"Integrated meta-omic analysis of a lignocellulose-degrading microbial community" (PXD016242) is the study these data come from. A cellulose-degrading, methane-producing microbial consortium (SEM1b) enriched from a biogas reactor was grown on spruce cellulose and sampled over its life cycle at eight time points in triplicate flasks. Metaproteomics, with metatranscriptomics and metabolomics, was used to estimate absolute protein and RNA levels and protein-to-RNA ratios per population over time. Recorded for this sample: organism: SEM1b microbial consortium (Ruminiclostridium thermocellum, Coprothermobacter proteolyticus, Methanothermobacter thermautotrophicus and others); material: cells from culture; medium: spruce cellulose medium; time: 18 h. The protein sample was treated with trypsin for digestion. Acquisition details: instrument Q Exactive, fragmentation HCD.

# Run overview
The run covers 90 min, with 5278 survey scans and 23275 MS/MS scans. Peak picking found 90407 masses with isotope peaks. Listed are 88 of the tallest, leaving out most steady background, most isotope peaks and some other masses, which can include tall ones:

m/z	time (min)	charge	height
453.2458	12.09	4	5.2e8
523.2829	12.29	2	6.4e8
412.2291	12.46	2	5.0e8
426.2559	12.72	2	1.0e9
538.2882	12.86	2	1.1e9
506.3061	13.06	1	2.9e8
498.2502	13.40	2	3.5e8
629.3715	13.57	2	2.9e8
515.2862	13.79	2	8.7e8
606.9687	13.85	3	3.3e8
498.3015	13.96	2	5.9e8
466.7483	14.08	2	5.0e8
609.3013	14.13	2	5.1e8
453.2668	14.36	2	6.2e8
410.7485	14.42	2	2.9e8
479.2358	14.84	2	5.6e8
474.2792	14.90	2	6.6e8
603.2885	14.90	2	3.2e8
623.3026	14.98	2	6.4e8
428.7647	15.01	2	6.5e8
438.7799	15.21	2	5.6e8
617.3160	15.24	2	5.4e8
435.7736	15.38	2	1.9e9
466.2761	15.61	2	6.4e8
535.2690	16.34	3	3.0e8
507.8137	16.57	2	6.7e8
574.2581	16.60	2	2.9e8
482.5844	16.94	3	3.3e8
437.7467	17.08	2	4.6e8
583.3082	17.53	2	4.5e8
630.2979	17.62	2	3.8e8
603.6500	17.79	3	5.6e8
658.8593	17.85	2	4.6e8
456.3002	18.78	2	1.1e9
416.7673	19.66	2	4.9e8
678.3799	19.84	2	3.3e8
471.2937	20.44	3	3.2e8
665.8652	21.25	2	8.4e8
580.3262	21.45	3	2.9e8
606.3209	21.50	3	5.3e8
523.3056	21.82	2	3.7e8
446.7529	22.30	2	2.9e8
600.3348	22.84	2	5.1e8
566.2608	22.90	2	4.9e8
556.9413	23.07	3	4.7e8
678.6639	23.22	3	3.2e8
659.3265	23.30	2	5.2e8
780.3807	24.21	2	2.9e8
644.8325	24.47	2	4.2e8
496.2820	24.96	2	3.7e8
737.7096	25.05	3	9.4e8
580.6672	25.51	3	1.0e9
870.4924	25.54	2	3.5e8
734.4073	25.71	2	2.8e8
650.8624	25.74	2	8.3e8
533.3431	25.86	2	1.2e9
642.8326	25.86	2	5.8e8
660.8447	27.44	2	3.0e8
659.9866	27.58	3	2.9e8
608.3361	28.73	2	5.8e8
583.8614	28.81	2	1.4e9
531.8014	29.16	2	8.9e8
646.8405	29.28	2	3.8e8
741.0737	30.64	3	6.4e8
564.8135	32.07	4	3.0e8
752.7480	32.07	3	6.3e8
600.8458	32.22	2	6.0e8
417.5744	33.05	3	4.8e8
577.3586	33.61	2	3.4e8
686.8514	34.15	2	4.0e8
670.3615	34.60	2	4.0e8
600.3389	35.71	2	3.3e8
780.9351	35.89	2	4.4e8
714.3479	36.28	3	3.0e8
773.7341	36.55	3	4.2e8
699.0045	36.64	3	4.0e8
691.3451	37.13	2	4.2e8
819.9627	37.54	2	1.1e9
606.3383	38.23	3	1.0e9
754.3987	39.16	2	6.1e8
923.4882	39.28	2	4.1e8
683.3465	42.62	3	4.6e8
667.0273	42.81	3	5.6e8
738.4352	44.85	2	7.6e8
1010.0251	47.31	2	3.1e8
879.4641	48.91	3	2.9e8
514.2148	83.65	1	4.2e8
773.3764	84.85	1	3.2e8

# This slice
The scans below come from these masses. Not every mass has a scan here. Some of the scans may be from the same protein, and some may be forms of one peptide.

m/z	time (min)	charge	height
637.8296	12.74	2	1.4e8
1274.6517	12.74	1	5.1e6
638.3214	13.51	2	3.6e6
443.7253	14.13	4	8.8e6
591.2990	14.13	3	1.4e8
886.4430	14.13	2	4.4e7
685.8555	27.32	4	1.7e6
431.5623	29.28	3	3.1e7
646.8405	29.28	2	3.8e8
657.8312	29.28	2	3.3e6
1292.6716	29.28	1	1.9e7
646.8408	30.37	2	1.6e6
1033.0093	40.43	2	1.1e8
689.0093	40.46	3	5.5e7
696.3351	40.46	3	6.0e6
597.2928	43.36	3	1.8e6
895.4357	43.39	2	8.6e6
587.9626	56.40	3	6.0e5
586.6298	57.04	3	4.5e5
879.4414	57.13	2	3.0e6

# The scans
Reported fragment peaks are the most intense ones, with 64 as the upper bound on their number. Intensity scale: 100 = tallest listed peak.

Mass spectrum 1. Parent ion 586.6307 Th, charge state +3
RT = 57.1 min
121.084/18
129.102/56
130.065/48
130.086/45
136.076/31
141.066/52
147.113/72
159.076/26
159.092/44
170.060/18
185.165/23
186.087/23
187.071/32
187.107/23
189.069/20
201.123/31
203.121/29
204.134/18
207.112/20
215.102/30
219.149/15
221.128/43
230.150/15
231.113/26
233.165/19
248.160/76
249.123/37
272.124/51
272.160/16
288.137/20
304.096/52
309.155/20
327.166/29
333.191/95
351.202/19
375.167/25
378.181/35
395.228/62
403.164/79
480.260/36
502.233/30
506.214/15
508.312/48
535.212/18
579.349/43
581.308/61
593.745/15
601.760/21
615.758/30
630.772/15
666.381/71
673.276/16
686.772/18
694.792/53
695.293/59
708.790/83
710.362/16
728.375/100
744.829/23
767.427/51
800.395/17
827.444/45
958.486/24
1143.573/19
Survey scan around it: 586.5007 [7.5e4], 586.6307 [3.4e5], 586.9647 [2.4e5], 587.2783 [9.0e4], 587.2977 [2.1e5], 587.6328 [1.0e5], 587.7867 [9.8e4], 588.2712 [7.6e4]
Assigned peaks:
  147.113 y1 +K
  333.191 y2 +W
  480.260 y3 +F
  581.308 y4 +T
  728.375 y5 +F
  827.444 y6 +V
  958.486 y7 +M
  1143.573 y10 +GGA
  215.102 b2 +VD
  272.124 b3 +G
  403.164 b4 +M
  502.233 b5 +V
  800.395 b9
  129.102 y1-18
  130.086 y1-17
  710.362 y5-18
  187.107 a2
  375.167 a4
  186.087 internal-GGA
  288.137 internal-GMV
  304.096 internal-DGM
  378.181 internal-MVF
  159.092 imm W
Leading candidate: VDGMVIGGAMVFTFWK
Match probability: 0.99
Competing matches: none
From: Phosphoglycerate kinase (pgk, B5Y8I0, Coprothermobacter proteolyticus)

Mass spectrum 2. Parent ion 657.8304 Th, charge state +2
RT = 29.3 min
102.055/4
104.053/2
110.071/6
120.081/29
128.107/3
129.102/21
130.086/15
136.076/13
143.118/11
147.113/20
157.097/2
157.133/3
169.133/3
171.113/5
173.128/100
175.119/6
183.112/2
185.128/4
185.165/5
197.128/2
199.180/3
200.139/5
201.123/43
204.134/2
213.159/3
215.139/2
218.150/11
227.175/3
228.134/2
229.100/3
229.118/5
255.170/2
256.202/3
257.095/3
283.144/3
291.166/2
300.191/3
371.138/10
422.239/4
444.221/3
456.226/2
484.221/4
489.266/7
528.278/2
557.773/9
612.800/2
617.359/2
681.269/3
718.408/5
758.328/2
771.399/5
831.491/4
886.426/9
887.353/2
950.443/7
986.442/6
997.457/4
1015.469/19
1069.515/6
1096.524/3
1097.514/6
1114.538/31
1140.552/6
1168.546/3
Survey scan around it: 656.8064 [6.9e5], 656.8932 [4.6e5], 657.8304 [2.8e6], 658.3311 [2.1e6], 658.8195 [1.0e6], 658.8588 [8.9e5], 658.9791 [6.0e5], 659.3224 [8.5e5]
Assigned peaks:
  147.113 y1 +K
  218.150 y2 +A
  422.239 y4 +GF
  771.399 y7 +D[Cation:Na]LV
  886.426 y8 +D
  1015.469 y9 +E
  1114.538 y10 +V
  557.773 y10(2+)
  201.123 b2 +SI
  300.191 b3 +V
  681.269 b6 +EDD[Cation:Na]
  950.443 b9 +LVG
  1097.514 b10 +F
  1168.546 b11 +A
  129.102 y1-18
  130.086 y1-17
  200.139 y2-18
  617.359 y6-17
  997.457 y9-18
  1096.524 y10-18
  183.112 b2-18
  173.128 a2
  1069.515 a10
  1140.552 a11
  157.097 internal-VG
  185.165 internal-IV-28
  213.159 internal-IV
  229.118 internal-VE
  102.055 imm E
  120.081 imm F
Leading candidate: SIVEDDLVGFAK + a sodium ion in place of a proton (+21.982 Da) (site open)
Match probability: 0.90
Competing matches: none
From: Phosphoglycerate kinase (pgk, B5Y8I0, Coprothermobacter proteolyticus)

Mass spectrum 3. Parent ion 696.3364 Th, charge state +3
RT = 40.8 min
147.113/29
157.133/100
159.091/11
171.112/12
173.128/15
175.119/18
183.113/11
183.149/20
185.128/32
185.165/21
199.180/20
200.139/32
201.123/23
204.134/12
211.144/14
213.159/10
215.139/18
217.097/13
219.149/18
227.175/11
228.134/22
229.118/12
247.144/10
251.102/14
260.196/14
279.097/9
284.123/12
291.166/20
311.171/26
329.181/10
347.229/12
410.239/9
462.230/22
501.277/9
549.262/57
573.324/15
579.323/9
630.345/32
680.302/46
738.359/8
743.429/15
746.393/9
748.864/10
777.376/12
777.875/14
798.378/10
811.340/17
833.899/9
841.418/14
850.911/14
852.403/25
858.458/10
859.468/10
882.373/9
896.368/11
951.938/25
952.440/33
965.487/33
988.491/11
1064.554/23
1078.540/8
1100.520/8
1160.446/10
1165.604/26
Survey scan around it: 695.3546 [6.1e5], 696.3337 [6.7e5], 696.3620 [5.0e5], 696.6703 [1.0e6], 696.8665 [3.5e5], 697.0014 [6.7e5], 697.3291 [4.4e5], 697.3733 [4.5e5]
Assigned peaks:
  147.113 y1 +K
  260.196 y2 +I
  347.229 y3 +S
  573.324 y5 +PE
  630.345 y6 +G
  743.429 y7 +I
  858.458 y8 +D
  1078.540 y10 +GY
  748.864 y14(2+)
  777.376 y15(2+) +G
  850.911 y16(2+) +F
  951.938 y18(2+) +SD
  185.128 b2 +AI
  896.368 b9
  157.133 a2
  284.123 internal-GPE
  777.875 y15(2+) 13C
  859.468 y8 13C
  952.440 y18(2+) 13C
Leading candidate: AISDFGPADIGYDIGPESIK with a sodium ion in place of a proton (+21.982 Da); the site is not settled
Match probability: 0.90
Competing matches: none
From: Phosphoglycerate kinase (pgk, B5Y8I0, Coprothermobacter proteolyticus)

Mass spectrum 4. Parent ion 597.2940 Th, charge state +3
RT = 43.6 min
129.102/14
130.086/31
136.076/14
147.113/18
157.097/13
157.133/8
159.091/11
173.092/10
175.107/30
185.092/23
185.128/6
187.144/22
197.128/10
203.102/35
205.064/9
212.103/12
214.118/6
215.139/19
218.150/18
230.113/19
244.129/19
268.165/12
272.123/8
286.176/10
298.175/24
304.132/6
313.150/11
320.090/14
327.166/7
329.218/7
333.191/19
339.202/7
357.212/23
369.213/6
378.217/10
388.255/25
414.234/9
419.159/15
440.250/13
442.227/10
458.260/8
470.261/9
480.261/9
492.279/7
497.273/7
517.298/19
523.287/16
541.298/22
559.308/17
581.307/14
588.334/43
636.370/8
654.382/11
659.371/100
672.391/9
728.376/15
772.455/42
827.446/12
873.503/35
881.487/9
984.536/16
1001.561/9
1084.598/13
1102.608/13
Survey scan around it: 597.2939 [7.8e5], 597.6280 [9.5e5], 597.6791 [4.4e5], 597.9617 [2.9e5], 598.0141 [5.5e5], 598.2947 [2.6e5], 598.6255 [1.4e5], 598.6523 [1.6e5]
Compared with scan 1, this peptide measures about 31.99 Da heavier. The peaks in common include that scan's b3, y1, y2, y3, y4, y5 and y6.
Assigned peaks:
  147.113 y1 +K
  333.191 y2 +W
  480.261 y3 +F
  581.307 y4 +T
  728.376 y5 +F
  827.446 y6 +V
  272.123 b3 +VDG
  419.159 b4 +M[Oxidation]
  129.102 y1-18
  130.086 y1-17
  244.129 a3
  159.091 imm W
Leading candidate: VDGM[Oxidation]VIGGAM[Oxidation]VFTFWK
Match probability: 0.99
Competing matches: none
From: Phosphoglycerate kinase (pgk, B5Y8I0, Coprothermobacter proteolyticus)

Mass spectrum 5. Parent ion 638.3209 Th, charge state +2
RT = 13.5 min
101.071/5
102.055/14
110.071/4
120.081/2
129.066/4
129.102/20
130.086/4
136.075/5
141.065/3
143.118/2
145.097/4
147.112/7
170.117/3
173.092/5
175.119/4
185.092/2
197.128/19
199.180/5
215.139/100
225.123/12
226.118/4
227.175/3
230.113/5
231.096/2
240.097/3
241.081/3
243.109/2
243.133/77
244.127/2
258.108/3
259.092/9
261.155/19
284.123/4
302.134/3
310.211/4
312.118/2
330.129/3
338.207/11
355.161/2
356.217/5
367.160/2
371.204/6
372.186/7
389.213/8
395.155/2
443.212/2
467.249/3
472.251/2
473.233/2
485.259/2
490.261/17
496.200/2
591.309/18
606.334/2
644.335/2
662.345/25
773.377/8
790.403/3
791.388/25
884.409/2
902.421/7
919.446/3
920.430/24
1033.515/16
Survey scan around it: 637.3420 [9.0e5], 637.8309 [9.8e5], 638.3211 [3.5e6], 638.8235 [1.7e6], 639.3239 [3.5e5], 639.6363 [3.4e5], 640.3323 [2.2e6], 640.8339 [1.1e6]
Assigned peaks:
  147.112 y1 +K
  261.155 y2 +N
  389.213 y3 +Q
  490.261 y4 +T
  591.309 y5 +T
  662.345 y6 +A
  791.388 y7 +Q[Deamidated]
  920.430 y8 +E
  1033.515 y9 +L
  243.133 b2 +EL
  356.217 b3 +L
  485.259 b4 +E
  129.102 y1-18
  130.086 y1-17
  244.127 y2-17
  371.204 y3-18
  372.186 y3-17
  472.251 y4-18
  473.233 y4-17
  644.335 y6-18
  773.377 y7-18
  902.421 y8-18
  225.123 b2-18
  338.207 b3-18
  467.249 b4-18
  102.055 a1
  215.139 a2
  145.097 internal-AT-28
  173.092 internal-AT
  199.180 internal-LL-28
  227.175 internal-LL
  230.113 internal-TQ
  231.096 internal-EQ[Deamidated]-28
  241.081 internal-EQ[Deamidated]-18
  243.109 internal-QN
  259.092 internal-EQ[Deamidated]
  284.123 internal-Q[Deamidated]AT-18
  302.134 internal-Q[Deamidated]AT
  312.118 internal-EQ[Deamidated]A-18
  330.129 internal-EQ[Deamidated]A
  443.212 internal-LEQ[Deamidated]A
  101.071 imm Q
Leading candidate: ELLEQ[Deamidated]ATTQNK
Match probability: 0.99
Competing matches: none
From: Phosphoglycerate kinase (pgk, B5Y8I0, Coprothermobacter proteolyticus)

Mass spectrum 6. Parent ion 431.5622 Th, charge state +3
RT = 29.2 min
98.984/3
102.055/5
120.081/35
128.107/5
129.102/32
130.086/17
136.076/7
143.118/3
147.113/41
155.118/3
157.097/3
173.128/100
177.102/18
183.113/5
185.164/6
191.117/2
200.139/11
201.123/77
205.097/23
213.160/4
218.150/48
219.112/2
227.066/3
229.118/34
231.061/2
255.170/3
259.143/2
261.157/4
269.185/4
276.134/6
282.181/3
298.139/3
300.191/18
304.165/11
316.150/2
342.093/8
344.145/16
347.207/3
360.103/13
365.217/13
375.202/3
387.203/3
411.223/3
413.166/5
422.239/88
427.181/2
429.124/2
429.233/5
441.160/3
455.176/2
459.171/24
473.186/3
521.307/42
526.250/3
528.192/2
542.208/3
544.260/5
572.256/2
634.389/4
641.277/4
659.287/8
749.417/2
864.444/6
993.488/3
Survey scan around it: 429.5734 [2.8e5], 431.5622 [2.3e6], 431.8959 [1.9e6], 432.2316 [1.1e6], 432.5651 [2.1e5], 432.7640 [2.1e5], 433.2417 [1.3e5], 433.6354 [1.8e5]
Compared with scan 2, this peptide measures about 21.98 Da lighter. Recurring here: scan 2's b2, b3, y1, y2 and y4. Shifted by that mass: that scan's b6 to 659.287, y7 to 749.417, y8 to 864.444, y9 to 993.488.
Assigned peaks:
  147.113 y1 +K
  218.150 y2 +A
  365.217 y3 +F
  183.113 y3(2+)
  422.239 y4 +G
  521.307 y5 +V
  261.157 y5(2+)
  634.389 y6 +L
  749.417 y7 +D
  864.444 y8 +D
  993.488 y9 +E
  201.123 b2 +SI
  300.191 b3 +V
  429.233 b4 +E
  544.260 b5 +D
  659.287 b6 +D
  129.102 y1-18
  130.086 y1-17
  200.139 y2-18
  347.207 y3-18
  282.181 b3-18
  411.223 b4-18
  526.250 b5-18
  641.277 b6-18
  173.128 a2
  157.097 internal-VG
  177.102 internal-GF-28
  185.164 internal-IV-28
  191.117 internal-FA-28
  205.097 internal-GF
  213.160 internal-IV
  219.112 internal-FA
  229.118 internal-VE
  231.061 internal-DD
  276.134 internal-GFA
  304.165 internal-VGF
  342.093 internal-EDD-18
  344.145 internal-VED
  360.103 internal-EDD
  375.202 internal-VGFA
  459.171 internal-VEDD
  473.186 internal-EDDL
  102.055 imm E
  120.081 imm F
Leading candidate: SIVEDDLVGFAK
Match probability: 0.99
Competing matches: none
From: Phosphoglycerate kinase (pgk, B5Y8I0, Coprothermobacter proteolyticus)

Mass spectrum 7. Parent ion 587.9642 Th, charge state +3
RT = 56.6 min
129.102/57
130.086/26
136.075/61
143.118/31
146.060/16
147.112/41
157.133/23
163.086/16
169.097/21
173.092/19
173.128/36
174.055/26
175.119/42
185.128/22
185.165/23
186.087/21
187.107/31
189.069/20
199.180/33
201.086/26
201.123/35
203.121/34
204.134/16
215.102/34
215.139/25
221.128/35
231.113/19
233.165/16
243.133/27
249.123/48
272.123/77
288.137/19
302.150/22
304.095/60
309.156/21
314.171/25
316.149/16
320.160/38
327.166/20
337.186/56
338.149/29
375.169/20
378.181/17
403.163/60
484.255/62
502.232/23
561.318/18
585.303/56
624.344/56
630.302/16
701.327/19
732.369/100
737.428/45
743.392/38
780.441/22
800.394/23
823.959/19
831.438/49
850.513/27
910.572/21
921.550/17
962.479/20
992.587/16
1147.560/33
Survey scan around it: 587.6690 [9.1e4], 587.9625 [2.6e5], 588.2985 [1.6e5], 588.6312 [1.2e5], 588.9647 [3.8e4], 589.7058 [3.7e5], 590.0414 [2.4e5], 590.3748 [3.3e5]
Relative to scan 1, this peptide measures about 4.00 Da heavier. Recurring here: that scan's b2, b3, b4, b5, b9 and y1. Moved by the same mass: that scan's y2 to 337.186, y3 to 484.255, y4 to 585.303, y5 to 732.369, y6 to 831.438.
Assigned peaks:
  147.112 y1 +K
  337.186 y2 +W[Trp->Kynurenin]
  169.097 y2(2+)
  484.255 y3 +F
  585.303 y4 +T
  732.369 y5 +F
  831.438 y6 +V
  962.479 y7 +M
  1147.560 y10 +GGA
  215.102 b2 +VD
  272.123 b3 +G
  403.163 b4 +M
  502.232 b5 +V
  800.394 b9
  129.102 y1-18
  130.086 y1-17
  320.160 y2-17
  187.107 a2
  375.169 a4
  186.087 internal-GGA
  288.137 internal-GMV
  302.150 internal-AMV
  304.095 internal-DGM
  378.181 internal-MVF
Leading candidate: VDGMVIGGAMVFTFW[Trp->Kynurenin]K
Match probability: 0.90
Competing matches: none
From: Phosphoglycerate kinase (pgk, B5Y8I0, Coprothermobacter proteolyticus)

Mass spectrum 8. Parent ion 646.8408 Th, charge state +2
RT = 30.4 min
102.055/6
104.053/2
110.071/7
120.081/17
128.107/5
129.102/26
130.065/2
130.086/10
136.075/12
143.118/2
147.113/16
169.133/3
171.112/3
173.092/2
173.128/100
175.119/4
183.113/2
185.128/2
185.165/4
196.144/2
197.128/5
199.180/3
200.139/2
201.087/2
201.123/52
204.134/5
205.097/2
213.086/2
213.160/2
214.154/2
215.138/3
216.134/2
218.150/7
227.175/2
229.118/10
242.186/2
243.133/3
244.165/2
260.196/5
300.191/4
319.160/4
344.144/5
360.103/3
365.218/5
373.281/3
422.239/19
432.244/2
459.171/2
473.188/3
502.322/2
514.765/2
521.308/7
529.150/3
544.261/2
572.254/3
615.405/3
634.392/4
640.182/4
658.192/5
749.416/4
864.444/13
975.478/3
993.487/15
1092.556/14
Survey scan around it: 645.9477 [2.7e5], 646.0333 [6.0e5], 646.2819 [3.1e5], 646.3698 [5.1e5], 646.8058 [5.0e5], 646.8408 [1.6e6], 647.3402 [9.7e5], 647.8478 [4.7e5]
Same neutral mass as scan 6, in a different charge state. Recurring here: scan 6's y2, y3, y4, y5, y6, y7, y8 and y9.
Assigned peaks:
  147.113 y1 +K
  218.150 y2 +A
  365.218 y3 +F
  422.239 y4 +G
  521.308 y5 +V
  634.392 y6 +L
  749.416 y7 +D
  864.444 y8 +D
  993.487 y9 +E
  1092.556 y10 +V
  201.123 b2 +SI
  300.191 b3 +V
  544.261 b5 +ED
  129.102 y1-18
  130.086 y1-17
  200.139 y2-18
  975.478 y9-18
  183.113 b2-18
  173.128 a2
  185.165 internal-IV-28
  205.097 internal-GF
  213.160 internal-IV
  229.118 internal-VE
  344.144 internal-VED
  360.103 internal-EDD
  459.171 internal-VEDD
  473.188 internal-EDDL
  102.055 imm E
  120.081 imm F
Leading candidate: SIVEDDLVGFAK
Match probability: 0.99
Competing matches: none
From: Phosphoglycerate kinase (pgk, B5Y8I0, Coprothermobacter proteolyticus)

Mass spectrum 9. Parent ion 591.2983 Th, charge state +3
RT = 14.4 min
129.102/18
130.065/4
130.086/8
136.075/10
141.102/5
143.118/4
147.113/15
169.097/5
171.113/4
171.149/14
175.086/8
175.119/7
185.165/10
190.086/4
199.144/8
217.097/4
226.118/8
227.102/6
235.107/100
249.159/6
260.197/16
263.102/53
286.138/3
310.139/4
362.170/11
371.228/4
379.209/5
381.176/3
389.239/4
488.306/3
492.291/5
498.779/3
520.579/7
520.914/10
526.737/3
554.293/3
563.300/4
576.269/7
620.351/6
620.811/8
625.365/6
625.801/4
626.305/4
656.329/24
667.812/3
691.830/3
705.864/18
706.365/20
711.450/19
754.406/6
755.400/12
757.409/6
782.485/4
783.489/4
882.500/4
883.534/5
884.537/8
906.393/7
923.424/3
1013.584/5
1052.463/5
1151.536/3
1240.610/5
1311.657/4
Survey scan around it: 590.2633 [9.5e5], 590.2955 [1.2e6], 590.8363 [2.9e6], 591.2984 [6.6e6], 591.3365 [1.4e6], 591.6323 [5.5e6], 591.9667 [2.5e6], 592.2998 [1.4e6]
Assigned peaks:
  147.113 y1 +K
  260.197 y2 +I
  389.239 y3 +E
  488.306 y4 +V
  625.365 y5 +H
  754.406 y6 +E
  882.500 y7 +K
  498.779 y8(2+) +N
  563.300 y9(2+) +E
  1240.610 y10 +D
  620.811 y10(2+)
  1311.657 y11 +A
  656.329 y11(2+)
  705.864 y12(2+) +V
  755.400 y13(2+) +V
  263.102 b2 +DF
  362.170 b3 +V
  129.102 y1-18
  130.086 y1-17
  371.228 y3-18
  554.293 y9-18(2+)
  235.107 a2
  143.118 internal-VA-28
  171.113 internal-VA
  171.149 internal-VV-28
  199.144 internal-VV
  286.138 internal-VAD
  706.365 y12(2+) 13C
Leading candidate: DFVVADENKEHVEIK
Match probability: 0.99
Competing matches: none
From: Phosphoglycerate kinase (pgk, B5Y8I0, Coprothermobacter proteolyticus)

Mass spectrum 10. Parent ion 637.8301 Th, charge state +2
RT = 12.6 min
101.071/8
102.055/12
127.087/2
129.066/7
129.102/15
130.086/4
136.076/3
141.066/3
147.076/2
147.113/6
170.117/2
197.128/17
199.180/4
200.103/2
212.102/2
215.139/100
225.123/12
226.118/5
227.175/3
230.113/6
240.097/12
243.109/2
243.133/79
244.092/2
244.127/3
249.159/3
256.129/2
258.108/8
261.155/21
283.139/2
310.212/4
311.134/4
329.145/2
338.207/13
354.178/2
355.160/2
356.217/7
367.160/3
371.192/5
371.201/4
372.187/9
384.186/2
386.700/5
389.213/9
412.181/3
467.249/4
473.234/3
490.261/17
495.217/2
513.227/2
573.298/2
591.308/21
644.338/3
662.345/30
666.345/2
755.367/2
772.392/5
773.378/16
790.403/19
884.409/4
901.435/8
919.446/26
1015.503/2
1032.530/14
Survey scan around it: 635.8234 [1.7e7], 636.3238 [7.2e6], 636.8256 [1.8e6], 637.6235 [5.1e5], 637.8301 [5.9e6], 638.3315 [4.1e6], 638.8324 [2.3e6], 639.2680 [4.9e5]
Against scan 5, this peptide measures about 0.98 Da lighter. Shared peaks include scan 5's b2, b3, y1, y2, y3, y4, y5 and y6. Shifted by that mass: that scan's y7 to 790.403, y8 to 919.446, y9 to 1032.530.
Assigned peaks:
  147.113 y1 +K
  261.155 y2 +N
  389.213 y3 +Q
  490.261 y4 +T
  591.308 y5 +T
  662.345 y6 +A
  790.403 y7 +Q
  919.446 y8 +E
  1032.530 y9 +L
  243.133 b2 +EL
  356.217 b3 +L
  129.102 y1-18
  130.086 y1-17
  244.127 y2-17
  371.201 y3-18
  372.187 y3-17
  473.234 y4-17
  573.298 y5-18
  644.338 y6-18
  772.392 y7-18
  773.378 y7-17
  386.700 y7-18(2+)
  901.435 y8-18
  1015.503 y9-17
  225.123 b2-18
  338.207 b3-18
  467.249 b4-18
  666.345 b6-18
  102.055 a1
  215.139 a2
  199.180 internal-LL-28
  200.103 internal-QA
  212.102 internal-TQ-18
  227.175 internal-LL
  230.113 internal-TQ
  240.097 internal-EQ-18
  243.109 internal-QN
  258.108 internal-EQ
  311.134 internal-EQA-18
  329.145 internal-EQA
  371.192 internal-LEQ
  101.071 imm Q
Leading candidate: ELLEQATTQNK
Match probability: 0.99
Competing matches: none
From: Phosphoglycerate kinase (pgk, B5Y8I0, Coprothermobacter proteolyticus)

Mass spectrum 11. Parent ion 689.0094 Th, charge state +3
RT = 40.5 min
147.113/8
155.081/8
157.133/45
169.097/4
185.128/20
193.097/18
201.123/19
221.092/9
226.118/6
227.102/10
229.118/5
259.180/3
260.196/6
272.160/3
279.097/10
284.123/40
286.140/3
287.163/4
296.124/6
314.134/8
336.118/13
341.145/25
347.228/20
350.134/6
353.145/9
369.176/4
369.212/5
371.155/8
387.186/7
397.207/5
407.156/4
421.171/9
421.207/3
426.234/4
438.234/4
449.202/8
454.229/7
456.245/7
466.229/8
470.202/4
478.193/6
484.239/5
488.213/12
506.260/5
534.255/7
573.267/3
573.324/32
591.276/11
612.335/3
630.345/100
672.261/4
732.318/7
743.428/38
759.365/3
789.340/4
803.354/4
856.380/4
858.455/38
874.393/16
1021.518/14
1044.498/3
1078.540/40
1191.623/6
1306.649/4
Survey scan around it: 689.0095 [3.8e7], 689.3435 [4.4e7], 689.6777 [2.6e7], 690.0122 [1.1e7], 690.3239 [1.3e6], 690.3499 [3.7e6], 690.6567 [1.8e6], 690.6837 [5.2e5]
Relative to scan 3, this peptide measures about 21.98 Da lighter. Recurring here: scan 3's y1, y2, y3, y5, y6, y7, y8 and y10. Moved by the same mass: that scan's b9 to 874.393.
Assigned peaks:
  147.113 y1 +K
  260.196 y2 +I
  347.228 y3 +S
  573.324 y5 +PE
  287.163 y5(2+)
  630.345 y6 +G
  743.428 y7 +I
  858.455 y8 +D
  1021.518 y9 +Y
  1078.540 y10 +G
  1191.623 y11 +I
  1306.649 y12 +D
  185.128 b2 +AI
  272.160 b3 +S
  387.186 b4 +D
  534.255 b5 +F
  591.276 b6 +G
  759.365 b8 +PA
  874.393 b9 +D
  1044.498 b11 +IG
  612.335 y6-18
  369.176 b4-18
  573.267 b6-18
  856.380 b9-18
  157.133 a2
  506.260 a5
  155.081 internal-GP
  169.097 internal-PA
  193.097 internal-GY-28
  201.123 internal-IS
  221.092 internal-GY
  226.118 internal-GPA
  227.102 internal-PE
  229.118 internal-DI
  279.097 internal-YD
  284.123 internal-PAD
  286.140 internal-DIG
  296.124 internal-PES-18
  314.134 internal-PES
  336.118 internal-GYD
  341.145 internal-GPAD
  350.134 internal-SDF
  371.155 internal-GPES
  397.207 internal-PADI
  407.156 internal-SDFG
  449.202 internal-DIGY
  454.229 internal-PADIG
Leading candidate: AISDFGPADIGYDIGPESIK
Match probability: 0.99
Competing matches: none
From: Phosphoglycerate kinase (pgk, B5Y8I0, Coprothermobacter proteolyticus)

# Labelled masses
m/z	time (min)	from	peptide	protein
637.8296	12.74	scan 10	ELLEQATTQNK	pgk
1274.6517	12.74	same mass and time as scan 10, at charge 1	ELLEQATTQNK	pgk
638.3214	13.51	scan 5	ELLEQ[Deamidated]ATTQNK	pgk
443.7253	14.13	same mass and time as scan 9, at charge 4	DFVVADENKEHVEIK	pgk
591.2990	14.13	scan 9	DFVVADENKEHVEIK	pgk
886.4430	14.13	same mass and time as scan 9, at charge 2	DFVVADENKEHVEIK	pgk
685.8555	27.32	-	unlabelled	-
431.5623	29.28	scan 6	SIVEDDLVGFAK	pgk
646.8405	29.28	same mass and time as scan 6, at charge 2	SIVEDDLVGFAK	pgk
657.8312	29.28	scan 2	SIVEDDLVGFAK and a sodium ion in place of a proton (+21.982 Da), position not fixed by the fragments	pgk
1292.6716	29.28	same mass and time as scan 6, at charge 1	SIVEDDLVGFAK	pgk
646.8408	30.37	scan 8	SIVEDDLVGFAK	pgk
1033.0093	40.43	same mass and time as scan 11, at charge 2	AISDFGPADIGYDIGPESIK	pgk
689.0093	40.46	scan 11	AISDFGPADIGYDIGPESIK	pgk
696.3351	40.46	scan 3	AISDFGPADIGYDIGPESIK plus a sodium ion in place of a proton (+21.982 Da), site not determined	pgk
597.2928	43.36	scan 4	VDGM[Oxidation]VIGGAM[Oxidation]VFTFWK	pgk
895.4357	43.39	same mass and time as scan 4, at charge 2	VDGM[Oxidation]VIGGAM[Oxidation]VFTFWK	pgk
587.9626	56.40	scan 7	VDGMVIGGAMVFTFW[Trp->Kynurenin]K	pgk
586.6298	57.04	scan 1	VDGMVIGGAMVFTFWK	pgk
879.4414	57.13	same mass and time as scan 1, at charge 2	VDGMVIGGAMVFTFWK	pgk

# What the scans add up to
- Scans 1, 2, 3, 4, 5, 6, 7, 8, 9, 10 and 11: 5 peptides of Phosphoglycerate kinase (pgk, B5Y8I0, Coprothermobacter proteolyticus). These scans cover residues 213-228, 237-259 and 266-300 of its 393 residues.